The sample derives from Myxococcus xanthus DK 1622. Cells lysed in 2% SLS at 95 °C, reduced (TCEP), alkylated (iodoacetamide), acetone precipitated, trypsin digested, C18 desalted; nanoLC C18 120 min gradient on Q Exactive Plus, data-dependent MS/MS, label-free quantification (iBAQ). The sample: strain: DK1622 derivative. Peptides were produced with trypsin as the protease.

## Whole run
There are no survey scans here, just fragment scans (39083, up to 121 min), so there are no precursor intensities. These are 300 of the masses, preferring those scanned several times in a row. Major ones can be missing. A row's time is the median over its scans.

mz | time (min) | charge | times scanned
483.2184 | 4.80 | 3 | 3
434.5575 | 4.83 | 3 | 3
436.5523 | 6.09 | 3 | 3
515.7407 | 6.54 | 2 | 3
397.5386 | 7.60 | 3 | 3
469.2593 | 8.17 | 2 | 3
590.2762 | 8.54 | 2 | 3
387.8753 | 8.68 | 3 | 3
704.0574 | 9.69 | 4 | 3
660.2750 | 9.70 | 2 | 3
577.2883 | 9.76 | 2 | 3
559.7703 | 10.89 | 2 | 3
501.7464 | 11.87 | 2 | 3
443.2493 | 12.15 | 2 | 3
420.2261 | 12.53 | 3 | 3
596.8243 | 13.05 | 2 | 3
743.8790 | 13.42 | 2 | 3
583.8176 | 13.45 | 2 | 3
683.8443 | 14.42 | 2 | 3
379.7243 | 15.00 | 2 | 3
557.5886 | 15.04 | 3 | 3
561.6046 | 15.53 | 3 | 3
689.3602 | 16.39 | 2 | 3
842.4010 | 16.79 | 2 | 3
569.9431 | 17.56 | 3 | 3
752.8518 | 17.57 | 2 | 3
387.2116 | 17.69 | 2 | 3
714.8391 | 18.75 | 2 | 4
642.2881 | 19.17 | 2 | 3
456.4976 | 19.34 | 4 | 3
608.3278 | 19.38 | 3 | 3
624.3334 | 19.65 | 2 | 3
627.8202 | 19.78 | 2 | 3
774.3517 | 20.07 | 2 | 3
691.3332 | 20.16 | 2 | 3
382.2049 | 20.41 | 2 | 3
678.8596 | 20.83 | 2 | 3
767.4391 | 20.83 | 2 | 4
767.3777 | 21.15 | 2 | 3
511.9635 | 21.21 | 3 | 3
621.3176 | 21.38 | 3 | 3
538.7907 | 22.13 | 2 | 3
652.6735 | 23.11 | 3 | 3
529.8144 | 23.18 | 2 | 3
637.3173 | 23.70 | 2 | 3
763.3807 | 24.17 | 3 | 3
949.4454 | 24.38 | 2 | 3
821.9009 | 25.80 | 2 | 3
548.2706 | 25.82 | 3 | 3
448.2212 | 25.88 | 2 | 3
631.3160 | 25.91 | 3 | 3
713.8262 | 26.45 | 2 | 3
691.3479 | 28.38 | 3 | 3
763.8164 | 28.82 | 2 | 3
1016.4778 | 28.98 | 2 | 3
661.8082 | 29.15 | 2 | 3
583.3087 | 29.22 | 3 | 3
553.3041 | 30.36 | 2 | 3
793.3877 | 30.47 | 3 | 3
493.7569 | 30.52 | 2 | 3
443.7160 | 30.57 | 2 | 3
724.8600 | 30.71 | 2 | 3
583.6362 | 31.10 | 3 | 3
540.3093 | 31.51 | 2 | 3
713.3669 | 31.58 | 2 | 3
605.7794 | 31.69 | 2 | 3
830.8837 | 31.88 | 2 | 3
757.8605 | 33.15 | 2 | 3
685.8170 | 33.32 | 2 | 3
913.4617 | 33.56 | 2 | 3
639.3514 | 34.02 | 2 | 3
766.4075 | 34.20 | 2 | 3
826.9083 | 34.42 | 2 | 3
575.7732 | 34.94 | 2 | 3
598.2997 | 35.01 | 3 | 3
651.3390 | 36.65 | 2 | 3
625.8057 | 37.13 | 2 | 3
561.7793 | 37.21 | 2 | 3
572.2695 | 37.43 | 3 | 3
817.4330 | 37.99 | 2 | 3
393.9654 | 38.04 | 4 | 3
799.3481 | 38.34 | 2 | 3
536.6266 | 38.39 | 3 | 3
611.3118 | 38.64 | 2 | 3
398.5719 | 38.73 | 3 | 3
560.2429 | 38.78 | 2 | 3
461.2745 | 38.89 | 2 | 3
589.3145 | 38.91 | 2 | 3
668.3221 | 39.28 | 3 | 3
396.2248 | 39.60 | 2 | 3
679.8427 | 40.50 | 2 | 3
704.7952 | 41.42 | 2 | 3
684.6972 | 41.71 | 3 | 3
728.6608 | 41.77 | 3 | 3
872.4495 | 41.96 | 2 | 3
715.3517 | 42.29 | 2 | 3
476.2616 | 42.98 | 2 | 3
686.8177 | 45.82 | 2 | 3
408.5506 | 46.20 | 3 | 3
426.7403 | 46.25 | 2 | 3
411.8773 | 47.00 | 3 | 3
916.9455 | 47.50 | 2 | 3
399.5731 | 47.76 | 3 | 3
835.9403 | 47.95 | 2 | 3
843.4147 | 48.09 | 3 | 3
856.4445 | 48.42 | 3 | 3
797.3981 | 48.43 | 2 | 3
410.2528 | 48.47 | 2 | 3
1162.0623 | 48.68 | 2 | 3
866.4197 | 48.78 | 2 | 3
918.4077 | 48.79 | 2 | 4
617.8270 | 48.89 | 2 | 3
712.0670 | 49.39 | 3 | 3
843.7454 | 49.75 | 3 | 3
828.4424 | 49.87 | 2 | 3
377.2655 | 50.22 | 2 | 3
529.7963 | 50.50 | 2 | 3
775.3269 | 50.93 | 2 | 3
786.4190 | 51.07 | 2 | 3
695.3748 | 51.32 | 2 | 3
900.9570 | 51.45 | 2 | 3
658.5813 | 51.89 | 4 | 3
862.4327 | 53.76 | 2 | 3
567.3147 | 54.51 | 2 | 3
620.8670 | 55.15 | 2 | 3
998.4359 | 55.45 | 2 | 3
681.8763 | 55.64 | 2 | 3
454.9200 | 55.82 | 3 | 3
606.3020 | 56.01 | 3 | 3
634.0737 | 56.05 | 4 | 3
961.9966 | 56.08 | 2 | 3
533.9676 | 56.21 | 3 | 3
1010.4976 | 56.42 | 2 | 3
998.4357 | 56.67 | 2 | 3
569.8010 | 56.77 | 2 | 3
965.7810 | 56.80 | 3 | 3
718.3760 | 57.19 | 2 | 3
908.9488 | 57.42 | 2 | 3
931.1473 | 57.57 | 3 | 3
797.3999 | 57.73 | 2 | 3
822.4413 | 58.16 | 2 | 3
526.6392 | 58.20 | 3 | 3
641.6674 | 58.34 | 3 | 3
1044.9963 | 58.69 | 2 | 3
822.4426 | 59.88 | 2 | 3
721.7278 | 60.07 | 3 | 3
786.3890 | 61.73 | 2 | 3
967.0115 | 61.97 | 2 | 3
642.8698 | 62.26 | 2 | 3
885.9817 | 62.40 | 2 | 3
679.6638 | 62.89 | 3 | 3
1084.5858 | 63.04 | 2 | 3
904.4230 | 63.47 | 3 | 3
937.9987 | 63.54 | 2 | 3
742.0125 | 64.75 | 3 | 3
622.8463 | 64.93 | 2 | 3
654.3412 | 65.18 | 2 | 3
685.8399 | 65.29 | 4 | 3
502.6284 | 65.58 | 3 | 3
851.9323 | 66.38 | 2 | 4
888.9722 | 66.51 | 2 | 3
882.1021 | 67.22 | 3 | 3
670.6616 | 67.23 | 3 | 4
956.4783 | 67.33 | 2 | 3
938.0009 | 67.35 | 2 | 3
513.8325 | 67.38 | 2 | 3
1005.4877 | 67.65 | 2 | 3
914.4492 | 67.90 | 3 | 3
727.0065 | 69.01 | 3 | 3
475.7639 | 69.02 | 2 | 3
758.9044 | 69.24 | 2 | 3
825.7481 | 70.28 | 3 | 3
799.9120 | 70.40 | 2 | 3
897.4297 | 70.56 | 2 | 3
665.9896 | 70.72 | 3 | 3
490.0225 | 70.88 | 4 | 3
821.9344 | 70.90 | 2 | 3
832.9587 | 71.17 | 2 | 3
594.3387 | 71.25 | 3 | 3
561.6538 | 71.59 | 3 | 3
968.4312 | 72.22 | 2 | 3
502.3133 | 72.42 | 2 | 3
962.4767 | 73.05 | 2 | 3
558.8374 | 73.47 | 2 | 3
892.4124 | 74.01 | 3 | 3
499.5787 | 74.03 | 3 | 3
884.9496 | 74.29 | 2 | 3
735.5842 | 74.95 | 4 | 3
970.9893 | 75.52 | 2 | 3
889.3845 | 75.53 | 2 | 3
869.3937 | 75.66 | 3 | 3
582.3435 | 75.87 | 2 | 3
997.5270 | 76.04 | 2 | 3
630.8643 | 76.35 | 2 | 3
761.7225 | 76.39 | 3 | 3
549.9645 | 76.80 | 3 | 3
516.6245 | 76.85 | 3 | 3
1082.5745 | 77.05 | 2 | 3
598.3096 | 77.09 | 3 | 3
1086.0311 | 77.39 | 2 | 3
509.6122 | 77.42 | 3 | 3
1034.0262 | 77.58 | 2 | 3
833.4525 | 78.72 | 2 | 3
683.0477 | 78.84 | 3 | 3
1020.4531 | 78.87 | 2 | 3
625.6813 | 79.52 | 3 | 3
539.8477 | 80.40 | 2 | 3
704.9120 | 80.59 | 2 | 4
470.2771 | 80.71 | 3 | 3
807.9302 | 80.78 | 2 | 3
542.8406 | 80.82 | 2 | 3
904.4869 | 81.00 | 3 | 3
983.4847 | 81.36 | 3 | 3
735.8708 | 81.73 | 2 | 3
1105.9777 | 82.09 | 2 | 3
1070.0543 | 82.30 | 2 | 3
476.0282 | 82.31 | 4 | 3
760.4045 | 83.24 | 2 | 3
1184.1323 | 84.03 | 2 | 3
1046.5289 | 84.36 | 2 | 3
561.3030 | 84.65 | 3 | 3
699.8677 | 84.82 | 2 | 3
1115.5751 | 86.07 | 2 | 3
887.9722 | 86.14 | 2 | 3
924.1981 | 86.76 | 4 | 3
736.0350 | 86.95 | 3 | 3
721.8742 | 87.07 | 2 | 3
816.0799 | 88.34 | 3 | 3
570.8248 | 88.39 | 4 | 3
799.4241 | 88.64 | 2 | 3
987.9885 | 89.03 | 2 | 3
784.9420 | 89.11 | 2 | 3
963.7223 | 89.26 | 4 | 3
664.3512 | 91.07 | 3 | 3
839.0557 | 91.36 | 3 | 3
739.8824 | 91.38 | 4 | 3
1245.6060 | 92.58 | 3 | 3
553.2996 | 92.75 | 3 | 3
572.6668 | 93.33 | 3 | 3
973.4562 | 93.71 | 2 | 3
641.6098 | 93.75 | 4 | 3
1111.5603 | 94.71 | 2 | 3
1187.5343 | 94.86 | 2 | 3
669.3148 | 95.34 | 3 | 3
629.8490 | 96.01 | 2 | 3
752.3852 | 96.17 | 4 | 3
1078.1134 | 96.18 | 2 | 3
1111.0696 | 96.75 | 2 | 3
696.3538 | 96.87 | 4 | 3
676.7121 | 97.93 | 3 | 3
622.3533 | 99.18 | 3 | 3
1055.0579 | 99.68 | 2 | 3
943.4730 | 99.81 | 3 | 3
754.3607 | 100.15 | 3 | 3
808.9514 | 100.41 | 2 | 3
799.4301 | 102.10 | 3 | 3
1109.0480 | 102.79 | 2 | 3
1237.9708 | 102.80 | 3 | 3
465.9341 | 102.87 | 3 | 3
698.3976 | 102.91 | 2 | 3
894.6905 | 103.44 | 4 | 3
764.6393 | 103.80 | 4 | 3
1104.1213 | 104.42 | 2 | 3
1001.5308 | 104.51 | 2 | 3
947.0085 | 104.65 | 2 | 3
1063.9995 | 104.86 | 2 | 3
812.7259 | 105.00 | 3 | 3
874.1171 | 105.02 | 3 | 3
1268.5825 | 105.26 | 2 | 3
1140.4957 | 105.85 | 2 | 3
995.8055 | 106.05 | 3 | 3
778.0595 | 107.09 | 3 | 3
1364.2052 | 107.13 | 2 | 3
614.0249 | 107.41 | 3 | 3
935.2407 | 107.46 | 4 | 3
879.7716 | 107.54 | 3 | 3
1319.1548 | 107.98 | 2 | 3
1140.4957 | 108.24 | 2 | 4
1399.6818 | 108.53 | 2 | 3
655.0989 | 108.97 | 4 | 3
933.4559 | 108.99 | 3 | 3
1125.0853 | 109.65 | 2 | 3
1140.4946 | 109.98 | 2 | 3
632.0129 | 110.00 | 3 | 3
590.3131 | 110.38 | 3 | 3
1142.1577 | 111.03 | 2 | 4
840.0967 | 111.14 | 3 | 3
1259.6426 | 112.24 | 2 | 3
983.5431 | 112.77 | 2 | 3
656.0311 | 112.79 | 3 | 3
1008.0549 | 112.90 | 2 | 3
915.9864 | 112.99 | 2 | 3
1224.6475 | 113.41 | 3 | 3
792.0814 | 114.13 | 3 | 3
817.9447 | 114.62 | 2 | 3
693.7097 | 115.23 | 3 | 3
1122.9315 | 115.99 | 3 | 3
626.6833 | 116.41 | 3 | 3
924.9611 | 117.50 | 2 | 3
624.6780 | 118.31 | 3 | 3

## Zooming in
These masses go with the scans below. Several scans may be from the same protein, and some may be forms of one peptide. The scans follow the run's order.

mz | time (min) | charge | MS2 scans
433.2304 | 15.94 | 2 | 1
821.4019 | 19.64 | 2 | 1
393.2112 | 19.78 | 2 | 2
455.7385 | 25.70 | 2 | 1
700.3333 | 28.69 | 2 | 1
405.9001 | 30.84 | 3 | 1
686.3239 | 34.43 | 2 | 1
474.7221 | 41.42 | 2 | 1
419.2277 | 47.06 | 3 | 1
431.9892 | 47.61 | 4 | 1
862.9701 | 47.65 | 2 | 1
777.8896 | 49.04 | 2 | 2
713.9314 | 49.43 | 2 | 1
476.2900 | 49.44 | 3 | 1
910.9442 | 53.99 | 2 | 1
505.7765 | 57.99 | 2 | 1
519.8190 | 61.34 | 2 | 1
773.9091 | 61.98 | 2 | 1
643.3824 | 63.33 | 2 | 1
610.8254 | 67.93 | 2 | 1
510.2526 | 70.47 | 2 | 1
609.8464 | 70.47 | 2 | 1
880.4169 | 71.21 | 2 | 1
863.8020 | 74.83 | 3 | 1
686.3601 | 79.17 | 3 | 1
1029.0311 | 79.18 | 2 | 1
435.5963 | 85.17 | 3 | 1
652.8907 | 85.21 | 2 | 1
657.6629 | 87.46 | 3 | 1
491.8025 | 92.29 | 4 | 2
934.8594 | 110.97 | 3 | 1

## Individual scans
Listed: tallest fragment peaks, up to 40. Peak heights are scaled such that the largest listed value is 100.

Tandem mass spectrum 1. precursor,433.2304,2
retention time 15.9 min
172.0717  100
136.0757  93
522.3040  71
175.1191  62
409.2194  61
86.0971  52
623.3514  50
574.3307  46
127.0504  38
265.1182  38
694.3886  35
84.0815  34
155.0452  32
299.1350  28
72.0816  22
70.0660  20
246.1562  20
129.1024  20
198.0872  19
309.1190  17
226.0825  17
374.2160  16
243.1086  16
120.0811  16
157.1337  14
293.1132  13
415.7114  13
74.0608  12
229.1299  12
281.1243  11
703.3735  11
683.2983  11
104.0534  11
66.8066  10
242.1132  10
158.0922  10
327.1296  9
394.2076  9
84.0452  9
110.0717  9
Putative peptide: GNATLYAR [0.99]
Matched peaks:
| m/z | ion |
|---|---|
| 175.1191 | y_1 |
| 246.1562 | y_2 |
| 409.2194 | y_3 |
| 522.3040 | y_4 |
| 623.3514 | y_5 |
| 694.3886 | y_6 |
| 172.0717 | b_2 |
| 243.1086 | b_3 |
| 158.0922 | y_1-NH3 |
| 229.1299 | y_2-NH3 |
| 155.0452 | b_2-NH3 |
| 226.0825 | b_3-NH3 |
| 327.1296 | b_4-NH3 |
| 74.0608 | imm(T) |
| 86.0971 | imm(L/I) |
| 136.0757 | imm(Y) |

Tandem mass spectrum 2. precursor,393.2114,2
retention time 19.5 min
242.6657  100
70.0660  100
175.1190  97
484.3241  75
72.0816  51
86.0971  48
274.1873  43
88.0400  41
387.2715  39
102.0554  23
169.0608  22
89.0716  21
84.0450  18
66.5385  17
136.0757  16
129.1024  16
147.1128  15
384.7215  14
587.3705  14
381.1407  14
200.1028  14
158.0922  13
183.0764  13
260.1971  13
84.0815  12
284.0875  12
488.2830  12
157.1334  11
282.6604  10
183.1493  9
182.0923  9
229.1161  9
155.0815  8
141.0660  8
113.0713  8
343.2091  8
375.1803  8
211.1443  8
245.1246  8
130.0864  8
Putative peptide: EGDPLVR [0.99]
Matched peaks:
| m/z | ion |
|---|---|
| 175.1190 | y_1 |
| 274.1873 | y_2 |
| 387.2715 | y_3 |
| 484.3241 | y_4 |
| 242.6657 | y_4(2+) |
| 158.0922 | y_1-NH3 |
| 169.0608 | b_2-H2O |
| 284.0875 | b_3-H2O |
| 381.1407 | b_4-H2O |
| 102.0554 | a_1 |
| 183.1493 | int. PL-CO |
| 211.1443 | int. PL |
| 70.0660 | imm(P) |
| 72.0816 | imm(V) |
| 84.0450 | imm(E-H2O) |
| 86.0971 | imm(L/I) |
| 88.0400 | imm(D) |

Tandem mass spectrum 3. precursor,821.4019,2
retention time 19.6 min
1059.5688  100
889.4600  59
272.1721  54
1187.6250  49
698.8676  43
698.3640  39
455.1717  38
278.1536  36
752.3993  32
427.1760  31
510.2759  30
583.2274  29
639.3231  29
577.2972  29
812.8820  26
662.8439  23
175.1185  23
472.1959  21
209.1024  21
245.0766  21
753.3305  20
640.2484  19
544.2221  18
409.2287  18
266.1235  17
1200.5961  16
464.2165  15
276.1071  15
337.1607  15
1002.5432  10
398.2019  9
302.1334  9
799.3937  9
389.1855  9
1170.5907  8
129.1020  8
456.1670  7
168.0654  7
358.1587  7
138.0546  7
Putative peptide: MDAHQGLHIETHPR [0.99]
Matched peaks:
| m/z | ion |
|---|---|
| 175.1185 | y_1 |
| 272.1721 | y_2 |
| 409.2287 | y_3 |
| 510.2759 | y_4 |
| 639.3231 | y_5 |
| 752.3993 | y_6 |
| 889.4600 | y_7 |
| 1002.5432 | y_8 |
| 1059.5688 | y_9 |
| 1187.6250 | y_10 |
| 662.8439 | y_11(2+) |
| 698.3640 | y_12(2+) |
| 455.1717 | b_4 |
| 583.2274 | b_5 |
| 640.2484 | b_6 |
| 753.3305 | b_7 |
| 1170.5907 | y_10-NH3 |
| 427.1760 | a_4 |
| 812.8820 | p-NH3(2+) |
| 209.1024 | int. AH |
| 266.1235 | int. HQ |
| 337.1607 | int. AHQ |
| 698.8676 | y_12(2+) 13C |

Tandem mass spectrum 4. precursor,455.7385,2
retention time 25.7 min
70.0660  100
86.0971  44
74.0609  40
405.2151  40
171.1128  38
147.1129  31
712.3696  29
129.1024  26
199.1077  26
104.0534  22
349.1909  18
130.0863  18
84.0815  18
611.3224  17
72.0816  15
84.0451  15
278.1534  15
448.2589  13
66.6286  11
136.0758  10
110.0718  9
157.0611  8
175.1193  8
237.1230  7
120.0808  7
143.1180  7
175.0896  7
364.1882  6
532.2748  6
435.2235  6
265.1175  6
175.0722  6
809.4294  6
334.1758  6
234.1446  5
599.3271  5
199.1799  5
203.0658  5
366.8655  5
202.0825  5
Putative peptide: TPTYVAMK [0.99]
Matched peaks:
| m/z | ion |
|---|---|
| 147.1129 | y_1 |
| 278.1534 | y_2 |
| 349.1909 | y_3 |
| 448.2589 | y_4 |
| 611.3224 | y_5 |
| 712.3696 | y_6 |
| 809.4294 | y_7 |
| 405.2151 | y_7(2+) |
| 199.1077 | b_2 |
| 129.1024 | y_1-H2O |
| 130.0863 | y_1-NH3 |
| 74.0609 | a_1 |
| 171.1128 | a_2 |
| 237.1230 | int. TY-CO |
| 265.1175 | int. TY |
| 334.1758 | int. YVA |
| 364.1882 | int. TYV |
| 435.2235 | int. TYVA |
| 532.2748 | int. PTYVA |
| 70.0660 | imm(P) |
| 72.0816 | imm(V) |
| 84.0815 | imm(K-NH3) |
| 104.0534 | imm(M) |
| 136.0758 | imm(Y) |

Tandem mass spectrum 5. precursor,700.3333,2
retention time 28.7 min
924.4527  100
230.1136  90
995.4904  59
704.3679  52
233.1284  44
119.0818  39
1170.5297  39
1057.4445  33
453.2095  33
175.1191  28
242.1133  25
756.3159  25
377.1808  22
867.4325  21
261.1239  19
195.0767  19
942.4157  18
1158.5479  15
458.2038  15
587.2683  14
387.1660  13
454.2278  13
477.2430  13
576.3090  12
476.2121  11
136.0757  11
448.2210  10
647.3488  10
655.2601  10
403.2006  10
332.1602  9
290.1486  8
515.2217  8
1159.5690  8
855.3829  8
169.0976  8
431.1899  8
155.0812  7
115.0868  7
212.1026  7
Putative peptide: SGPYAGYGAVSNTR [0.99]
Matched peaks:
| m/z | ion |
|---|---|
| 175.1191 | y_1 |
| 477.2430 | y_4 |
| 576.3090 | y_5 |
| 647.3488 | y_6 |
| 704.3679 | y_7 |
| 867.4325 | y_8 |
| 924.4527 | y_9 |
| 995.4904 | y_10 |
| 1158.5479 | y_11 |
| 242.1133 | b_3 |
| 476.2121 | b_5 |
| 387.1660 | b_4-H2O |
| 458.2038 | b_5-H2O |
| 515.2217 | b_6-H2O |
| 448.2210 | a_5 |
| 155.0812 | int. GP |
| 233.1284 | int. PY-CO |
| 261.1239 | int. PY |
| 332.1602 | int. PYA |
| 136.0757 | imm(Y) |

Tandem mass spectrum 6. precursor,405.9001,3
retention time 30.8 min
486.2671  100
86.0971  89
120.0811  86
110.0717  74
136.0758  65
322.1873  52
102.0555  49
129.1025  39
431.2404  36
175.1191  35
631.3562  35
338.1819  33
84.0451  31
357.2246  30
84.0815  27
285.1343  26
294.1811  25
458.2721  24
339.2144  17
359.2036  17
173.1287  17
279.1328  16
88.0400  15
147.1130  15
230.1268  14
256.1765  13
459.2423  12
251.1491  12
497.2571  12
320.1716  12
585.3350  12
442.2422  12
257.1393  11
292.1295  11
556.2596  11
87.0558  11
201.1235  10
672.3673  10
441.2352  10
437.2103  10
Putative peptide: RVTEVSIHFK [0.99]
Matched peaks:
| m/z | ion |
|---|---|
| 147.1130 | y_1 |
| 294.1811 | y_2 |
| 431.2404 | y_3 |
| 631.3562 | y_5 |
| 256.1765 | b_2 |
| 357.2246 | b_3 |
| 486.2671 | b_4 |
| 585.3350 | b_5 |
| 672.3673 | b_6 |
| 129.1025 | y_1-H2O |
| 120.0811 | b_2-NH3(2+) |
| 339.2144 | b_3-H2O |
| 458.2721 | a_4 |
| 173.1287 | int. VT-CO |
| 201.1235 | int. VT |
| 251.1491 | int. IH |
| 257.1393 | int. HF-CO |
| 285.1343 | int. HF |
| 320.1716 | int. SIH-H2O |
| 338.1819 | int. SIH |
| 84.0451 | imm(E-H2O) |
| 84.0815 | imm(K-NH3) |
| 86.0971 | imm(L/I) |
| 102.0555 | imm(E) |
| 110.0717 | imm(H) |

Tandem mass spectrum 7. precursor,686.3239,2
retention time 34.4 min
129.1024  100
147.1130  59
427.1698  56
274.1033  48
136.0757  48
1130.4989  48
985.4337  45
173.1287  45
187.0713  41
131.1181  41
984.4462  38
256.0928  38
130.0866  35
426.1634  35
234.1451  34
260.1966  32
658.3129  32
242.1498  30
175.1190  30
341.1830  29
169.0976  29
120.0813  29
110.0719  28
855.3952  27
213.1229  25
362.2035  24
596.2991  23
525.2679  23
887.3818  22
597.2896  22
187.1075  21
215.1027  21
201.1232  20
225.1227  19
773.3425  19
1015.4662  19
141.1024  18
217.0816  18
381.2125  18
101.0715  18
Putative peptide: LQDKDFDEFSK [0.99]
Matched peaks:
| m/z | ion |
|---|---|
| 147.1130 | y_1 |
| 234.1451 | y_2 |
| 381.2125 | y_3 |
| 887.3818 | y_7 |
| 1015.4662 | y_8 |
| 1130.4989 | y_9 |
| 242.1498 | b_2 |
| 129.1024 | y_1-H2O |
| 130.0866 | y_1-NH3 |
| 225.1227 | b_2-NH3 |
| 101.0715 | imm(Q) |
| 120.0813 | imm(F) |
Likely also present: ADSIEC(+57.02)VAYSQK (2+), giving b_2 187.0713, b_3 274.1033, y_3 362.2035, y_4 525.2679, y_5 596.2991, y_8 984.4462

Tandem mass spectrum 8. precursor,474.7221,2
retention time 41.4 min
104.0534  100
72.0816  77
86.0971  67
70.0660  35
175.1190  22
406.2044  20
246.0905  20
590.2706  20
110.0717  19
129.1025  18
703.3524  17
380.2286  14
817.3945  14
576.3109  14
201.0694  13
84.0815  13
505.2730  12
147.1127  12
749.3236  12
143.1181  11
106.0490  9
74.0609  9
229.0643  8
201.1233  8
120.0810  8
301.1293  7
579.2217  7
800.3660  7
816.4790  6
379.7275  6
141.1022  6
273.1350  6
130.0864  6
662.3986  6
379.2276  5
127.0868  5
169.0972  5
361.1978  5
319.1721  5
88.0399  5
Putative peptide: MNIDNWR [0.99]
Matched peaks:
| m/z | ion |
|---|---|
| 175.1190 | y_1 |
| 361.1978 | y_2 |
| 590.2706 | y_4 |
| 703.3524 | y_5 |
| 817.3945 | y_6 |
| 246.0905 | b_2 |
| 800.3660 | y_6-NH3 |
| 229.0643 | b_2-NH3 |
| 86.0971 | imm(L/I) |
| 88.0399 | imm(D) |
| 104.0534 | imm(M) |
Likely also present: HYYDIGVAVSGSR (3+), giving b_2 301.1293, y_3 319.1721, y_4 406.2044, y_5 505.2730, y_6 576.3109, b_4 579.2217, b_6 749.3236

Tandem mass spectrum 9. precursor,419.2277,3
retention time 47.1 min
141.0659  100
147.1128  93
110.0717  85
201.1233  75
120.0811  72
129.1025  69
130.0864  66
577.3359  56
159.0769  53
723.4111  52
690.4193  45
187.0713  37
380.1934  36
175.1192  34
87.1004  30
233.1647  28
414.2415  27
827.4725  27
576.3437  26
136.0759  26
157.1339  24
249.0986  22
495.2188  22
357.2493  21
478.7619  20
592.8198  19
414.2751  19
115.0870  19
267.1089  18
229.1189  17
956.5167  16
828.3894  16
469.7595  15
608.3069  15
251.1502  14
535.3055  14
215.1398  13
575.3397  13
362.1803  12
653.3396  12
Putative peptide: ADIEHLYGPLK [0.99]
Matched peaks:
| m/z | ion |
|---|---|
| 147.1128 | y_1 |
| 357.2493 | y_3 |
| 414.2751 | y_4 |
| 577.3359 | y_5 |
| 690.4193 | y_6 |
| 827.4725 | y_7 |
| 414.2415 | y_7(2+) |
| 956.5167 | y_8 |
| 478.7619 | y_8(2+) |
| 535.3055 | y_9(2+) |
| 592.8198 | y_10(2+) |
| 187.0713 | b_2 |
| 129.1025 | y_1-H2O |
| 130.0864 | y_1-NH3 |
| 469.7595 | y_8-H2O(2+) |
| 159.0769 | a_2 |
| 201.1233 | int. DI-CO |
| 229.1189 | int. DI |
| 249.0986 | int. EH-H2O |
| 251.1502 | int. HL |
| 267.1089 | int. EH |
| 362.1803 | int. IEH-H2O |
| 380.1934 | int. IEH |
| 495.2188 | int. DIEH |
| 110.0717 | imm(H) |
| 136.0759 | imm(Y) |

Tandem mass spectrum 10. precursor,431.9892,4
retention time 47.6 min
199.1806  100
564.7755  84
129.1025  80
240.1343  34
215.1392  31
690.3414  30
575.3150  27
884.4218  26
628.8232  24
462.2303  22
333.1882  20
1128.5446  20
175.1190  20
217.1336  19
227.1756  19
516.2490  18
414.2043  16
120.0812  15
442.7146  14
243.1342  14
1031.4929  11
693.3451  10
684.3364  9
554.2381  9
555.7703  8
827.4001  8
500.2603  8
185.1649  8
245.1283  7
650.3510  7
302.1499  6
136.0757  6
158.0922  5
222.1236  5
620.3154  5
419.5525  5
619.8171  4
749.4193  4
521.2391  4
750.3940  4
Putative peptide: LIIEKPFGHDLESAR [0.99]
Matched peaks:
| m/z | ion |
|---|---|
| 175.1190 | y_1 |
| 333.1882 | y_3 |
| 462.2303 | y_4 |
| 575.3150 | y_5 |
| 690.3414 | y_6 |
| 827.4001 | y_7 |
| 414.2043 | y_7(2+) |
| 884.4218 | y_8 |
| 442.7146 | y_8(2+) |
| 1031.4929 | y_9 |
| 516.2490 | y_9(2+) |
| 1128.5446 | y_10 |
| 564.7755 | y_10(2+) |
| 628.8232 | y_11(2+) |
| 419.5525 | y_11(3+) |
| 693.3451 | y_12(2+) |
| 500.2603 | y_13(3+) |
| 227.1756 | b_2 |
| 158.0922 | y_1-NH3 |
| 555.7703 | y_10-H2O(2+) |
| 619.8171 | y_11-H2O(2+) |
| 620.3154 | y_11-NH3(2+) |
| 684.3364 | y_12-H2O(2+) |
| 199.1806 | a_2 |
| 215.1392 | int. IE-CO |
| 217.1336 | int. PF-CO |
| 243.1342 | int. IE |
| 245.1283 | int. PF |
| 302.1499 | int. PFG |
| 554.2381 | int. PFGHD |
| 120.0812 | imm(F) |

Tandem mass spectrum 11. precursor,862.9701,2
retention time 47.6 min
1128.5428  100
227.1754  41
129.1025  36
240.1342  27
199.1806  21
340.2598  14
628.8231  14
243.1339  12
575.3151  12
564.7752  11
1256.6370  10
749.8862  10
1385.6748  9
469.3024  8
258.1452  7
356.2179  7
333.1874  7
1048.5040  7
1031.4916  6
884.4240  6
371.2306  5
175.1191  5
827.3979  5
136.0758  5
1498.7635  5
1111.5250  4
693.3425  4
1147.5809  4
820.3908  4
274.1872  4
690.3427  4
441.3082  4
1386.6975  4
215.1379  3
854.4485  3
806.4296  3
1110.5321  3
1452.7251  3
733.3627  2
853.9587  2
The same neutral mass as scan 10, at another charge and at about the same time. Recurring here: scan 10's y_6, y_7, y_8, y_9, y_10, y_10(2+), y_11(2+) and y_12(2+).
Putative peptide: LIIEKPFGHDLESAR [0.99]
Matched peaks:
| m/z | ion |
|---|---|
| 175.1191 | y_1 |
| 333.1874 | y_3 |
| 575.3151 | y_5 |
| 690.3427 | y_6 |
| 827.3979 | y_7 |
| 884.4240 | y_8 |
| 1031.4916 | y_9 |
| 1128.5428 | y_10 |
| 564.7752 | y_10(2+) |
| 1256.6370 | y_11 |
| 628.8231 | y_11(2+) |
| 1385.6748 | y_12 |
| 693.3425 | y_12(2+) |
| 1498.7635 | y_13 |
| 749.8862 | y_13(2+) |
| 806.4296 | y_14(2+) |
| 227.1754 | b_2 |
| 340.2598 | b_3 |
| 469.3024 | b_4 |
| 1110.5321 | y_10-H2O |
| 1111.5250 | y_10-NH3 |
| 199.1806 | a_2 |
| 441.3082 | a_4 |
| 853.9587 | p-H2O(2+) |
| 215.1379 | int. IE-CO |
| 240.1342 | int. EK-H2O |
| 243.1339 | int. IE |
| 258.1452 | int. EK |
| 356.2179 | int. IIE |
| 371.2306 | int. IEK |

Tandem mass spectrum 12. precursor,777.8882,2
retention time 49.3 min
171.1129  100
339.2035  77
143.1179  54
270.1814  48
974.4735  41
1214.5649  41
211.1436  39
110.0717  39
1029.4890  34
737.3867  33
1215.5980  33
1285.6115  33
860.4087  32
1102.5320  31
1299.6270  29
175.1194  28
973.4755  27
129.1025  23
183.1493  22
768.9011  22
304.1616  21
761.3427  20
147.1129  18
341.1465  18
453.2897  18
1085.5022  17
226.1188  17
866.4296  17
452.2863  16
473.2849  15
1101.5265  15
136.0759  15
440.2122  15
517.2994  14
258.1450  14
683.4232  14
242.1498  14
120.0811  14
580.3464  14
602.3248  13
Putative peptide: AVVAGQYEGYLQEK [0.90]
Matched peaks:
| m/z | ion |
|---|---|
| 147.1129 | y_1 |
| 517.2994 | y_4 |
| 737.3867 | y_6 |
| 866.4296 | y_7 |
| 1029.4890 | y_8 |
| 1214.5649 | y_10 |
| 1285.6115 | y_11 |
| 171.1129 | b_2 |
| 270.1814 | b_3 |
| 129.1025 | y_1-H2O |
| 258.1450 | y_2-H2O |
| 143.1179 | a_2 |
| 242.1498 | int. LQ |
| 136.0759 | imm(Y) |

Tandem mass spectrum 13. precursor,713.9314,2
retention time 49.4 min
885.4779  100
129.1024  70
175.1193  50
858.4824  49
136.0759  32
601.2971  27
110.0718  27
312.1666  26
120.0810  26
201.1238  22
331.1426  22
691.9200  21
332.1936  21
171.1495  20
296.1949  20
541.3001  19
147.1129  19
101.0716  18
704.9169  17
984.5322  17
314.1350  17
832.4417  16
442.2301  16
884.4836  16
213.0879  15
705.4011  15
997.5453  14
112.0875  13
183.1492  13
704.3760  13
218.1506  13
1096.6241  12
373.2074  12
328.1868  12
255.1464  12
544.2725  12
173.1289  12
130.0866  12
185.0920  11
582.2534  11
Putative peptide: VTIVRPGYIVGPR [0.90]
Matched peaks:
| m/z | ion |
|---|---|
| 175.1193 | y_1 |
| 858.4824 | y_8 |
| 201.1238 | b_2 |
| 255.1464 | y_2-NH3 |
| 312.1666 | y_3-NH3 |
| 997.5453 | y_9-NH3 |
| 1096.6241 | y_10-NH3 |
| 296.1949 | b_3-H2O |
| 173.1289 | a_2 |
| 704.9169 | p-H2O(2+) |
| 112.0875 | imm(R-NH3) |
| 136.0759 | imm(Y) |

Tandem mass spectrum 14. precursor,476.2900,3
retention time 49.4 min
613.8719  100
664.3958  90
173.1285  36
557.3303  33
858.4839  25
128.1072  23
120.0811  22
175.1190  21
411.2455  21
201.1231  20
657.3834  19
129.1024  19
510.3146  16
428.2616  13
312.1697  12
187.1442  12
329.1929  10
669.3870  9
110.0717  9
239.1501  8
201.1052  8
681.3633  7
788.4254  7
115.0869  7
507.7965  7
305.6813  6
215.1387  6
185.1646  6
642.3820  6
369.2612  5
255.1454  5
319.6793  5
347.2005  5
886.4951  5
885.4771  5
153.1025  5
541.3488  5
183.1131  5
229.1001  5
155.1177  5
Same neutral mass as scan 13, at another charge and at about the same time. Shared peaks include that scan's b_2, y_1 and y_8.
Putative peptide: VTIVRPGYIVGPR [0.99]
Matched peaks:
| m/z | ion |
|---|---|
| 175.1190 | y_1 |
| 329.1929 | y_3 |
| 428.2616 | y_4 |
| 541.3488 | y_5 |
| 858.4839 | y_8 |
| 507.7965 | y_9(2+) |
| 557.3303 | y_10(2+) |
| 613.8719 | y_11(2+) |
| 664.3958 | y_12(2+) |
| 201.1231 | b_2 |
| 255.1454 | y_2-NH3 |
| 312.1697 | y_3-NH3 |
| 183.1131 | b_2-H2O |
| 173.1285 | a_2 |
| 187.1442 | int. TI-CO |
| 215.1387 | int. TI |
| 369.2612 | int. IVR |

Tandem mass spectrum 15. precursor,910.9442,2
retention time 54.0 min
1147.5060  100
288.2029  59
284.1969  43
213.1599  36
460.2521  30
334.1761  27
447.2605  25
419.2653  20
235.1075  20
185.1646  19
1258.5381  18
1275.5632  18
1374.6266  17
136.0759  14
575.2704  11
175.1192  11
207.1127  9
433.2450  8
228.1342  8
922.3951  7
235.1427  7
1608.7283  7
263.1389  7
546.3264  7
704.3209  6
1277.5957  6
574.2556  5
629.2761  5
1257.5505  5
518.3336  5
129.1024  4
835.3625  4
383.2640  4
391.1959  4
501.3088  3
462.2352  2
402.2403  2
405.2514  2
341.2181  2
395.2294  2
Putative peptide: no reliable match

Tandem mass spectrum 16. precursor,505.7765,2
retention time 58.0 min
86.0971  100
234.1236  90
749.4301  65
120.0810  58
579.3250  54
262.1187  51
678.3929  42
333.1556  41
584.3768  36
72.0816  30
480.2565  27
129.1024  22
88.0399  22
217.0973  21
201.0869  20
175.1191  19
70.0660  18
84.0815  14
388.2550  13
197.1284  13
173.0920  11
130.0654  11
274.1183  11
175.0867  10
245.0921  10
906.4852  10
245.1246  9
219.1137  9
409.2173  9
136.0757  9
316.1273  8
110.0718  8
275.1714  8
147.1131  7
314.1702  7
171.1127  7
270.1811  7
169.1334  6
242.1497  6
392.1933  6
Putative peptide: NFAVVAFSR [0.99]
Matched peaks:
| m/z | ion |
|---|---|
| 175.1191 | y_1 |
| 409.2173 | y_3 |
| 480.2565 | y_4 |
| 579.3250 | y_5 |
| 678.3929 | y_6 |
| 749.4301 | y_7 |
| 262.1187 | b_2 |
| 333.1556 | b_3 |
| 245.1246 | y_2-NH3 |
| 392.1933 | y_3-NH3 |
| 245.0921 | b_2-NH3 |
| 316.1273 | b_3-NH3 |
| 234.1236 | a_2 |
| 171.1127 | int. AV |
| 219.1137 | int. FA |
| 270.1811 | int. AVV |
| 72.0816 | imm(V) |
| 120.0810 | imm(F) |

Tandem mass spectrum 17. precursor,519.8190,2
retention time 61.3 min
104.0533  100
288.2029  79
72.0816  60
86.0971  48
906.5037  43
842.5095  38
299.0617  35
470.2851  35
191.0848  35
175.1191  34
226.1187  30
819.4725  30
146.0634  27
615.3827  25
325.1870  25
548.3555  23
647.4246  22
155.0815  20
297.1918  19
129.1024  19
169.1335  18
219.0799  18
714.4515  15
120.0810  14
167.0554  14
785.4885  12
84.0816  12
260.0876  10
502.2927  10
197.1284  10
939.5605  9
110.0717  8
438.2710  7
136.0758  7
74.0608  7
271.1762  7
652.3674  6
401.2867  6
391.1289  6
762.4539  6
Putative peptide: VPGAVLVDLR [0.99]
Matched peaks:
| m/z | ion |
|---|---|
| 175.1191 | y_1 |
| 288.2029 | y_2 |
| 615.3827 | y_5 |
| 714.4515 | y_6 |
| 785.4885 | y_7 |
| 842.5095 | y_8 |
| 939.5605 | y_9 |
| 470.2851 | y_9(2+) |
| 197.1284 | b_2 |
| 325.1870 | b_4 |
| 271.1762 | y_2-NH3 |
| 169.1335 | a_2 |
| 297.1918 | a_4 |
| 155.0815 | int. PG |
| 226.1187 | int. PGA |
| 438.2710 | int. PGAVL |
| 72.0816 | imm(V) |
| 86.0971 | imm(L/I) |

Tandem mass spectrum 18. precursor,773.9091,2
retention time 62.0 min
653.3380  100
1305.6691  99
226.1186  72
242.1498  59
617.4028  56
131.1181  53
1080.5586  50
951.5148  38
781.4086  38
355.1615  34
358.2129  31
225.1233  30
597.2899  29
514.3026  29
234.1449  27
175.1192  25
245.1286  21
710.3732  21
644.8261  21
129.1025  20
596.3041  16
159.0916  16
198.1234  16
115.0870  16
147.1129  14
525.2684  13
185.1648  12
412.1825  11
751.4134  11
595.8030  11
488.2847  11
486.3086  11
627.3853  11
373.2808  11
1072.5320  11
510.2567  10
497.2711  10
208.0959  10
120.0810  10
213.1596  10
Putative peptide: IQPQEGIALSFESK [0.99]
Matched peaks:
| m/z | ion |
|---|---|
| 147.1129 | y_1 |
| 234.1449 | y_2 |
| 510.2567 | y_4 |
| 597.2899 | y_5 |
| 710.3732 | y_6 |
| 781.4086 | y_7 |
| 951.5148 | y_9 |
| 1080.5586 | y_10 |
| 1305.6691 | y_12 |
| 242.1498 | b_2 |
| 596.3041 | b_5 |
| 129.1025 | y_1-H2O |
| 595.8030 | y_11-H2O(2+) |
| 644.8261 | y_12-NH3(2+) |
| 225.1233 | b_2-NH3 |
| 198.1234 | int. QP-CO |
| 226.1186 | int. QP |
| 355.1615 | int. PQE |
| 412.1825 | int. PQEG |
| 525.2684 | int. PQEGI |
| 120.0810 | imm(F) |

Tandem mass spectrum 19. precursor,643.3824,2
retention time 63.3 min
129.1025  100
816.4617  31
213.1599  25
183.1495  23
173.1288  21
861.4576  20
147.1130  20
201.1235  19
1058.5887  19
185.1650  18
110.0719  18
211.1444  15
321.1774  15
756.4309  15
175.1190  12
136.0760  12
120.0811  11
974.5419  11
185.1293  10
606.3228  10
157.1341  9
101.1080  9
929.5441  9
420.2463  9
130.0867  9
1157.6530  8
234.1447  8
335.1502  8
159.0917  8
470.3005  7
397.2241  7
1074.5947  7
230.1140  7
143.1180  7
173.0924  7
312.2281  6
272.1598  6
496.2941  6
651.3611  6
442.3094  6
Putative peptide: KVELPIWVSSK [0.99]
Matched peaks:
| m/z | ion |
|---|---|
| 147.1130 | y_1 |
| 234.1447 | y_2 |
| 321.1774 | y_3 |
| 420.2463 | y_4 |
| 606.3228 | y_5 |
| 816.4617 | y_7 |
| 929.5441 | y_8 |
| 1058.5887 | y_9 |
| 1157.6530 | y_10 |
| 470.3005 | b_4 |
| 129.1025 | y_1-H2O |
| 130.0867 | y_1-NH3 |
| 211.1444 | b_2-NH3 |
| 101.1080 | a_1 |
| 397.2241 | int. PIW |
| 496.2941 | int. PIWV |
| 159.0917 | imm(W) |

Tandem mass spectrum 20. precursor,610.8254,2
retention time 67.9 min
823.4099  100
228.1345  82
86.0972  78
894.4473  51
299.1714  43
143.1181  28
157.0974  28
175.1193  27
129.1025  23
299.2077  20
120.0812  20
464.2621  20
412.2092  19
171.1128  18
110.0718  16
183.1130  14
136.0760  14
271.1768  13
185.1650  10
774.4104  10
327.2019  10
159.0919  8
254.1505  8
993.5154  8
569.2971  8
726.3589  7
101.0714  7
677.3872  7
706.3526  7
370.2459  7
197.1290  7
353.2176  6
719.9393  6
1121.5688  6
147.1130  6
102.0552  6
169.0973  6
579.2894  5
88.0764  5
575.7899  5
Putative peptide: VGAVAPFDAFAR [0.99]
Matched peaks:
| m/z | ion |
|---|---|
| 175.1193 | y_1 |
| 464.2621 | y_4 |
| 579.2894 | y_5 |
| 726.3589 | y_6 |
| 823.4099 | y_7 |
| 412.2092 | y_7(2+) |
| 894.4473 | y_8 |
| 993.5154 | y_9 |
| 1121.5688 | y_11 |
| 157.0974 | b_2 |
| 228.1345 | b_3 |
| 327.2019 | b_4 |
| 129.1025 | a_2 |
| 299.2077 | a_4 |
| 143.1181 | int. AV-CO |
| 169.0973 | int. AP |
| 171.1128 | int. AV |
| 299.1714 | int. GAVA |
| 120.0812 | imm(F) |

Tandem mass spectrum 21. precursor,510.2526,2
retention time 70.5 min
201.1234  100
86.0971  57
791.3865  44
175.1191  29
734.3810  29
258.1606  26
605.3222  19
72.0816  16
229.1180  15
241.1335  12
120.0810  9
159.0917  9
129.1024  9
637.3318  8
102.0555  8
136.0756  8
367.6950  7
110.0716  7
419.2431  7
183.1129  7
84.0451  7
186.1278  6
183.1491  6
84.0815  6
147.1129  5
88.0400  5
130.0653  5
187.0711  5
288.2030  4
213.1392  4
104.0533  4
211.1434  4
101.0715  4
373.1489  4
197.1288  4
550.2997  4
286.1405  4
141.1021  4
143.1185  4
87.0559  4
Putative peptide: DLGEWMIR [0.99]
Matched peaks:
| m/z | ion |
|---|---|
| 175.1191 | y_1 |
| 288.2030 | y_2 |
| 419.2431 | y_3 |
| 605.3222 | y_4 |
| 791.3865 | y_6 |
| 229.1180 | b_2 |
| 286.1405 | b_3 |
| 88.0400 | a_1 |
| 201.1234 | a_2 |
| 187.0711 | int. GE |
| 373.1489 | int. GEW |
| 84.0451 | imm(E-H2O) |
| 86.0971 | imm(L/I) |
| 102.0555 | imm(E) |
| 104.0533 | imm(M) |
| 159.0917 | imm(W) |

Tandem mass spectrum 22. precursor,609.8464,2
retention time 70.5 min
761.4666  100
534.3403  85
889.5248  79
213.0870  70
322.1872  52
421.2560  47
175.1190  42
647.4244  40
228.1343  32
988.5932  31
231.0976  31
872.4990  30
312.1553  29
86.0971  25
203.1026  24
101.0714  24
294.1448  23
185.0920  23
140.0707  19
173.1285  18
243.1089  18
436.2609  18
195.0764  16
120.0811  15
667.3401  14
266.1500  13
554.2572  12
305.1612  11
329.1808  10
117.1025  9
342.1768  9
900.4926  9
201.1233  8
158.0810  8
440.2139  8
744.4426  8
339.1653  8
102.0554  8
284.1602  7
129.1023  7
Putative peptide: ETVQNILVFR [0.99]
Matched peaks:
| m/z | ion |
|---|---|
| 175.1190 | y_1 |
| 322.1872 | y_2 |
| 421.2560 | y_3 |
| 534.3403 | y_4 |
| 647.4244 | y_5 |
| 761.4666 | y_6 |
| 889.5248 | y_7 |
| 988.5932 | y_8 |
| 231.0976 | b_2 |
| 305.1612 | y_2-NH3 |
| 744.4426 | y_6-NH3 |
| 872.4990 | y_7-NH3 |
| 213.0870 | b_2-H2O |
| 312.1553 | b_3-H2O |
| 440.2139 | b_4-H2O |
| 554.2572 | b_5-H2O |
| 667.3401 | b_6-H2O |
| 102.0554 | a_1 |
| 203.1026 | a_2 |
| 173.1285 | int. TV-CO |
| 201.1233 | int. TV |
| 228.1343 | int. VQ |
| 243.1089 | int. QN |
| 329.1808 | int. TVQ |
| 342.1768 | int. VQN |
| 86.0971 | imm(L/I) |
| 101.0714 | imm(Q) |
| 120.0811 | imm(F) |

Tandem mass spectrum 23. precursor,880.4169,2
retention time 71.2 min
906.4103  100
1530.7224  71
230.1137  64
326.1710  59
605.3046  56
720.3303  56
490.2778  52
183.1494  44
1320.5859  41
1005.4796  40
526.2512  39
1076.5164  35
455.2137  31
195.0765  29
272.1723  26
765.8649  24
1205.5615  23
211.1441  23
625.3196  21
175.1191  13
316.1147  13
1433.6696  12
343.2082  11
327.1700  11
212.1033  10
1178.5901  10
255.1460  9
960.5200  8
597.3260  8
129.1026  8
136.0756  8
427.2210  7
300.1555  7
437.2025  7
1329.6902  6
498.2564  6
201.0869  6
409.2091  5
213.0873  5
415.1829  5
Putative peptide: TQPLDEAVWN(+0.98)DFAPR [0.99]
Matched peaks:
| m/z | ion |
|---|---|
| 175.1191 | y_1 |
| 272.1723 | y_2 |
| 343.2082 | y_3 |
| 490.2778 | y_4 |
| 605.3046 | y_5 |
| 720.3303 | y_6 |
| 906.4103 | y_7 |
| 1005.4796 | y_8 |
| 1076.5164 | y_9 |
| 1205.5615 | y_10 |
| 1320.5859 | y_11 |
| 1433.6696 | y_12 |
| 1530.7224 | y_13 |
| 765.8649 | y_13(2+) |
| 230.1137 | b_2 |
| 327.1700 | b_3 |
| 255.1460 | y_2-NH3 |
| 212.1033 | b_2-H2O |
| 213.0873 | b_2-NH3 |
| 183.1494 | int. PL-CO |
| 201.0869 | int. EA |
| 211.1441 | int. PL |
| 300.1555 | int. EAV |
| 316.1147 | int. DEA |
| 326.1710 | int. PLD |
| 415.1829 | int. DEAV |
| 455.2137 | int. PLDE |
| 526.2512 | int. PLDEA |
| 625.3196 | int. PLDEAV |

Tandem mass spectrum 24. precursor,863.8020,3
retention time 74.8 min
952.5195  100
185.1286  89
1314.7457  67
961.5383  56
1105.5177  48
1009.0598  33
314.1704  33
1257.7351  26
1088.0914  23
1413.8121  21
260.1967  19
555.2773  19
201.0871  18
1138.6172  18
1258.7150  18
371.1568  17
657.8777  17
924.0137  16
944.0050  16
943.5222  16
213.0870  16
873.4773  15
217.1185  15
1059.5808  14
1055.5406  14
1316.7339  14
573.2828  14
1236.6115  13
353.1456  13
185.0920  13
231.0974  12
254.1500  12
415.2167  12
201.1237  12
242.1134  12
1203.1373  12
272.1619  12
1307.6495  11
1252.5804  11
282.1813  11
Putative peptide: LAETGTLGTFNAVGPAKPLSTTAMLK [0.99]
Matched peaks:
| m/z | ion |
|---|---|
| 260.1967 | y_2 |
| 961.5383 | y_9 |
| 1257.7351 | y_12 |
| 1314.7457 | y_13 |
| 657.8777 | y_13(2+) |
| 1413.8121 | y_14 |
| 873.4773 | y_17(2+) |
| 924.0137 | y_18(2+) |
| 952.5195 | y_19(2+) |
| 1009.0598 | y_20(2+) |
| 1059.5808 | y_21(2+) |
| 1088.0914 | y_22(2+) |
| 1138.6172 | y_23(2+) |
| 1203.1373 | y_24(2+) |
| 185.1286 | b_2 |
| 314.1704 | b_3 |
| 415.2167 | b_4 |
| 573.2828 | b_6 |
| 943.5222 | y_9-H2O |
| 944.0050 | y_19-NH3(2+) |
| 555.2773 | b_6-H2O |
| 201.0871 | int. AE |
| 201.1237 | int. LS |
| 213.0870 | int. ET-H2O |
| 231.0974 | int. ET |
| 254.1500 | int. VGP |
| 272.1619 | int. GTL |

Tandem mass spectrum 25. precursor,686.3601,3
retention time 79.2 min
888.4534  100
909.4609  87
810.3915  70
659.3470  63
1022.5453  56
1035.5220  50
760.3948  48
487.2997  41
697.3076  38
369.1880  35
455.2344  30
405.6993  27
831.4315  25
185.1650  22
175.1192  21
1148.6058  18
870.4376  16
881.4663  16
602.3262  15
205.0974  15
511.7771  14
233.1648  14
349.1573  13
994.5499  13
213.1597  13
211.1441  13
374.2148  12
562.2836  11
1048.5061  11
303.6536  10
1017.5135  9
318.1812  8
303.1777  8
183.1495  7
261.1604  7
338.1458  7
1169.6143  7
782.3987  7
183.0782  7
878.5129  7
Putative peptide: RPDPC(+57.02)ALVLFGATGDLAQR [0.99]
Matched peaks:
| m/z | ion |
|---|---|
| 175.1192 | y_1 |
| 303.1777 | y_2 |
| 374.2148 | y_3 |
| 487.2997 | y_4 |
| 602.3262 | y_5 |
| 659.3470 | y_6 |
| 760.3948 | y_7 |
| 831.4315 | y_8 |
| 888.4534 | y_9 |
| 1035.5220 | y_10 |
| 1148.6058 | y_11 |
| 369.1880 | b_3 |
| 697.3076 | b_6 |
| 349.1573 | b_6(2+) |
| 810.3915 | b_7 |
| 405.6993 | b_7(2+) |
| 909.4609 | b_8 |
| 455.2344 | b_8(2+) |
| 1022.5453 | b_9 |
| 511.7771 | b_9(2+) |
| 1169.6143 | b_10 |
| 870.4376 | y_9-H2O |
| 1017.5135 | y_10-H2O |
| 782.3987 | a_7 |
| 881.4663 | a_8 |
| 994.5499 | a_9 |
| 185.1650 | int. LV-CO |
| 205.0974 | int. FG |
| 213.1597 | int. LV |
| 233.1648 | int. LF-CO |
| 261.1604 | int. LF |
| 318.1812 | int. LFG |

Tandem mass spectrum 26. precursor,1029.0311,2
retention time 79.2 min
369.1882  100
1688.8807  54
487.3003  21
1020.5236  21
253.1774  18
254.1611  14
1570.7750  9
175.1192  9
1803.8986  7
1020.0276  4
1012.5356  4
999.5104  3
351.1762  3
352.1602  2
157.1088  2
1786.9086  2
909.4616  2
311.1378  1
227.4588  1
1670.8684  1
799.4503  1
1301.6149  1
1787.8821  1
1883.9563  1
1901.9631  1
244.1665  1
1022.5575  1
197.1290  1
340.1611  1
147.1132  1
The same neutral mass as scan 25, in a different charge state and at about the same time. Shared peaks include scan 25's b_3, b_8, y_1 and y_4.
Putative peptide: RPDPC(+57.02)ALVLFGATGDLAQR [0.90]
Matched peaks:
| m/z | ion |
|---|---|
| 175.1192 | y_1 |
| 487.3003 | y_4 |
| 1688.8807 | y_16 |
| 1803.8986 | y_17 |
| 254.1611 | b_2 |
| 369.1882 | b_3 |
| 909.4616 | b_8 |
| 1570.7750 | b_15 |
| 157.1088 | y_1-H2O |
| 1670.8684 | y_16-H2O |
| 351.1762 | b_3-H2O |
| 352.1602 | b_3-NH3 |
| 1020.0276 | p-H2O(2+) |
| 1020.5236 | p-NH3(2+) |

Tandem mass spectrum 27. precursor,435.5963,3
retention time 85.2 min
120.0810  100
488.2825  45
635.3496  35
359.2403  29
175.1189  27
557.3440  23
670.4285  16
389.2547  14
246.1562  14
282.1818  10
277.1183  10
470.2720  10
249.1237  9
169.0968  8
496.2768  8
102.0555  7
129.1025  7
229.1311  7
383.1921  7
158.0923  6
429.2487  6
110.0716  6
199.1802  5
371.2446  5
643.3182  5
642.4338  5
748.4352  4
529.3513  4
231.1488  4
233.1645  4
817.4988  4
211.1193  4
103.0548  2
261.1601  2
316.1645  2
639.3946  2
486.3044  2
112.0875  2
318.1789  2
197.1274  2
Putative peptide: KLFPALFELAR [0.99]
Matched peaks:
| m/z | ion |
|---|---|
| 175.1189 | y_1 |
| 246.1562 | y_2 |
| 359.2403 | y_3 |
| 488.2825 | y_4 |
| 635.3496 | y_5 |
| 318.1789 | y_5(2+) |
| 748.4352 | y_6 |
| 389.2547 | b_3 |
| 486.3044 | b_4 |
| 557.3440 | b_5 |
| 670.4285 | b_6 |
| 817.4988 | b_7 |
| 158.0923 | y_1-NH3 |
| 229.1311 | y_2-NH3 |
| 470.2720 | y_4-H2O |
| 371.2446 | b_3-H2O |
| 529.3513 | a_5 |
| 642.4338 | a_6 |
| 169.0968 | int. PA |
| 233.1645 | int. LF-CO |
| 249.1237 | int. FE-CO |
| 261.1601 | int. LF |
| 277.1183 | int. FE |
| 282.1818 | int. PAL |
| 316.1645 | int. FPA |
| 429.2487 | int. LFPA |
| 102.0555 | imm(E) |
| 112.0875 | imm(R-NH3) |
| 120.0810 | imm(F) |

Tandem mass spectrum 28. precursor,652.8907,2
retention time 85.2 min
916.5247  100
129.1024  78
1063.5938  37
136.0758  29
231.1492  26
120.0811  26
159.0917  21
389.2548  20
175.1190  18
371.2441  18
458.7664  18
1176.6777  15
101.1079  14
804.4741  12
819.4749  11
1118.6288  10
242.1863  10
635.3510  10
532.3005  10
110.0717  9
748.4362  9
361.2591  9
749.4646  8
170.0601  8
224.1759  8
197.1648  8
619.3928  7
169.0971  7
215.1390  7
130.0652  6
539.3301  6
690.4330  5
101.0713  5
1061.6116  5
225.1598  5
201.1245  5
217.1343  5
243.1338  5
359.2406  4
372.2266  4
The same neutral mass as scan 27, at another charge and at about the same time. Shared peaks include scan 27's b_3, y_1, y_3, y_5 and y_6.
Putative peptide: KLFPALFELAR [0.99]
Matched peaks:
| m/z | ion |
|---|---|
| 175.1190 | y_1 |
| 359.2406 | y_3 |
| 635.3510 | y_5 |
| 748.4362 | y_6 |
| 819.4749 | y_7 |
| 916.5247 | y_8 |
| 458.7664 | y_8(2+) |
| 1063.5938 | y_9 |
| 532.3005 | y_9(2+) |
| 1176.6777 | y_10 |
| 242.1863 | b_2 |
| 389.2548 | b_3 |
| 224.1759 | b_2-H2O |
| 225.1598 | b_2-NH3 |
| 371.2441 | b_3-H2O |
| 372.2266 | b_3-NH3 |
| 539.3301 | b_5-H2O |
| 101.1079 | a_1 |
| 361.2591 | a_3 |
| 169.0971 | int. PA |
| 215.1390 | int. EL-CO |
| 243.1338 | int. EL |
| 120.0811 | imm(F) |

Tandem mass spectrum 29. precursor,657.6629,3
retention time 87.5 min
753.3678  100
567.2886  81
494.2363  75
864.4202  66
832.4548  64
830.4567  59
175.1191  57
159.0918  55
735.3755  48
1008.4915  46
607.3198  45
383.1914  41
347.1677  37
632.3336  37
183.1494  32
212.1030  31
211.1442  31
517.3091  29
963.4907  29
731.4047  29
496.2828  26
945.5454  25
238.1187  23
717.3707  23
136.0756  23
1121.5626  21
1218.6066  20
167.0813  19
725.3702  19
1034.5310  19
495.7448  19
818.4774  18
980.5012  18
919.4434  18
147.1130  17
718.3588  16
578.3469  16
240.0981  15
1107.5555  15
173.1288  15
Putative peptide: RPSPEWPSAVEQLFGDR [0.99]
Matched peaks:
| m/z | ion |
|---|---|
| 175.1191 | y_1 |
| 347.1677 | y_3 |
| 494.2363 | y_4 |
| 607.3198 | y_5 |
| 735.3755 | y_6 |
| 864.4202 | y_7 |
| 963.4907 | y_8 |
| 1034.5310 | y_9 |
| 1121.5626 | y_10 |
| 1218.6066 | y_11 |
| 567.2886 | b_5 |
| 753.3678 | b_6 |
| 1008.4915 | b_9 |
| 1107.5555 | b_10 |
| 717.3707 | y_6-H2O |
| 718.3588 | y_6-NH3 |
| 919.4434 | b_8-H2O |
| 495.7448 | b_9-H2O(2+) |
| 725.3702 | a_6 |
| 980.5012 | a_9 |
| 159.0918 | imm(W) |

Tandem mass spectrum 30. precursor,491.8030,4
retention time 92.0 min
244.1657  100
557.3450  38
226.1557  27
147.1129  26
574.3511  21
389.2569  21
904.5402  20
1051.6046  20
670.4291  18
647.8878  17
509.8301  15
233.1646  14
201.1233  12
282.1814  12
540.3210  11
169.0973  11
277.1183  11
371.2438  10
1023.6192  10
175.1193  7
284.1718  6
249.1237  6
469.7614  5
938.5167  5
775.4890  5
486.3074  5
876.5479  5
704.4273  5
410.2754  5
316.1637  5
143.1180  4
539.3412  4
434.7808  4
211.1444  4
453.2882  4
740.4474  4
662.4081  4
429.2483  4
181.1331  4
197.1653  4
Against scan 27, this peptide measures about 659.42 Da heavier. Shared peaks include scan 27's b_3, b_4, b_5 and b_6. Shifted by that mass, divided by the ion's charge: that scan's y_5(2+) to 647.8878 (y_11(2+) here).
Putative peptide: KLFPALFELARAHLLPK [0.99]
Matched peaks:
| m/z | ion |
|---|---|
| 147.1129 | y_1 |
| 244.1657 | y_2 |
| 453.2882 | y_8(2+) |
| 509.8301 | y_9(2+) |
| 574.3511 | y_10(2+) |
| 647.8878 | y_11(2+) |
| 704.4273 | y_12(2+) |
| 389.2569 | b_3 |
| 486.3074 | b_4 |
| 557.3450 | b_5 |
| 670.4291 | b_6 |
| 226.1557 | y_2-H2O |
| 371.2438 | b_3-H2O |
| 540.3210 | b_5-NH3 |
| 169.0973 | int. PA |
| 211.1444 | int. LP |
| 249.1237 | int. FE-CO |
| 277.1183 | int. FE |
| 282.1814 | int. PAL |
| 316.1637 | int. FPA |
| 429.2483 | int. LFPA |

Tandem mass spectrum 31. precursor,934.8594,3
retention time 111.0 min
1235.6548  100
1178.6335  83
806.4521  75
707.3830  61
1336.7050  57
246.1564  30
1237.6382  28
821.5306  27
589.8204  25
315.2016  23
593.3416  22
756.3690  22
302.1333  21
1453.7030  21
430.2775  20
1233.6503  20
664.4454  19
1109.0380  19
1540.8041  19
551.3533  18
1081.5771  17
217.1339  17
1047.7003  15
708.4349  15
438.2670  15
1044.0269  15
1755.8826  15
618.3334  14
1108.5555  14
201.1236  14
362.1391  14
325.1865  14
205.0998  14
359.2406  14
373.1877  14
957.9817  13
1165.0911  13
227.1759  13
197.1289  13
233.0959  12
Putative peptide: AAKPLNILILGGTGFTGPFQVNYALAR [0.99]
Matched peaks:
| m/z | ion |
|---|---|
| 246.1564 | y_2 |
| 359.2406 | y_3 |
| 430.2775 | y_4 |
| 593.3416 | y_5 |
| 707.3830 | y_6 |
| 806.4521 | y_7 |
| 1081.5771 | y_9 |
| 1178.6335 | y_10 |
| 589.8204 | y_10(2+) |
| 1235.6548 | y_11 |
| 618.3334 | y_11(2+) |
| 1336.7050 | y_12 |
| 1540.8041 | y_14 |
| 1755.8826 | y_17 |
| 708.4349 | b_7 |
| 821.5306 | b_8 |
| 1047.7003 | b_10 |
| 227.1759 | int. IL |
| 325.1865 | int. PLN |
| 373.1877 | int. PFQ |
| 551.3533 | int. PLNIL |

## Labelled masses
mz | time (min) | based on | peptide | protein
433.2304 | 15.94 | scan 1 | GNATLYAR | zwf
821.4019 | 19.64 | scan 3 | MDAHQGLHIETHPR | zwf
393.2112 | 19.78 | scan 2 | EGDPLVR | zwf
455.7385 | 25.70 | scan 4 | TPTYVAMK | zwf
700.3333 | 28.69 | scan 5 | SGPYAGYGAVSNTR | Thioester reductase (TE) domain-containing protein (Q1D1D7)
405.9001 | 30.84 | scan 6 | RVTEVSIHFK | zwf
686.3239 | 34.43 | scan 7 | LQDKDFDEFSK | Phosphate/phosphite/phosphonate ABC transporter substrate-binding protein (Q1D3P5)
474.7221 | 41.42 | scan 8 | MNIDNWR | zwf
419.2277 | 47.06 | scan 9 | ADIEHLYGPLK | Thioester reductase (TE) domain-containing protein (Q1D1D7)
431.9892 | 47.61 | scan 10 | LIIEKPFGHDLESAR | zwf
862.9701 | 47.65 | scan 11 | LIIEKPFGHDLESAR | zwf
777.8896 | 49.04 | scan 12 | AVVAGQYEGYLQEK | zwf
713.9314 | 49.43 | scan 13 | VTIVRPGYIVGPR | Thioester reductase (TE) domain-containing protein (Q1D1D7)
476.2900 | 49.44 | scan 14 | VTIVRPGYIVGPR | Thioester reductase (TE) domain-containing protein (Q1D1D7)
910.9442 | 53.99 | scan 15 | unknown | -
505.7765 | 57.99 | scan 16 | NFAVVAFSR | zwf
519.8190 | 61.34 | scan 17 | VPGAVLVDLR | Phosphate/phosphite/phosphonate ABC transporter substrate-binding protein (Q1D3P5)
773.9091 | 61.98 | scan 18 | IQPQEGIALSFESK | zwf
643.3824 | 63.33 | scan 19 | KVELPIWVSSK | Thioester reductase (TE) domain-containing protein (Q1D1D7)
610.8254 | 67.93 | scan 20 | VGAVAPFDAFAR | Phosphate/phosphite/phosphonate ABC transporter substrate-binding protein (Q1D3P5)
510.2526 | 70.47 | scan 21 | DLGEWMIR | Thioester reductase (TE) domain-containing protein (Q1D1D7)
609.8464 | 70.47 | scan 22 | ETVQNILVFR | zwf
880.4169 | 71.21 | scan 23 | TQPLDEAVWN(+0.98)DFAPR | zwf
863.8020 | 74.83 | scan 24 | LAETGTLGTFNAVGPAKPLSTTAMLK | Thioester reductase (TE) domain-containing protein (Q1D1D7)
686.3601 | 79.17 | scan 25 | RPDPC(+57.02)ALVLFGATGDLAQR | zwf
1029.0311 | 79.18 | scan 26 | RPDPC(+57.02)ALVLFGATGDLAQR | zwf
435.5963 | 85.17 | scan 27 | KLFPALFELAR | zwf
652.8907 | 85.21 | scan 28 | KLFPALFELAR | zwf
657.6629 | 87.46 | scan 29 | RPSPEWPSAVEQLFGDR | Thioester reductase (TE) domain-containing protein (Q1D1D7)
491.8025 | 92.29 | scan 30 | KLFPALFELARAHLLPK | zwf
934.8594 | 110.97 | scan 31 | AAKPLNILILGGTGFTGPFQVNYALAR | Thioester reductase (TE) domain-containing protein (Q1D1D7)

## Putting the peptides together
- Scans 1, 2, 3, 4, 6, 8, 10, 11, 12, 16, 18, 22, 23, 25, 26, 27, 28 and 30: 15 peptides of Glucose-6-phosphate 1-dehydrogenase (zwf, Q1DDQ9). These scans cover residues 1-21, 24-68, 90-104, 176-190, 215-224, 315-328, 336-350, 367-376, 402-415 and 454-461 of its 514 residues.
- Scans 5, 9, 13, 14, 19, 21, 24, 29 and 31: 8 peptides of Thioester reductase (TE) domain-containing protein (MXAN_5389, Q1D1D7). These scans cover residues 34-60, 72-88, 170-180, 195-207, 243-276 and 300-324 of its 377 residues.
- Scans 7, 17 and 20: 3 peptides of Phosphate/phosphite/phosphonate ABC transporter substrate-binding protein (MXAN_4560, Q1D3P5). These scans cover residues 238-247 and 260-282 of its 334 residues.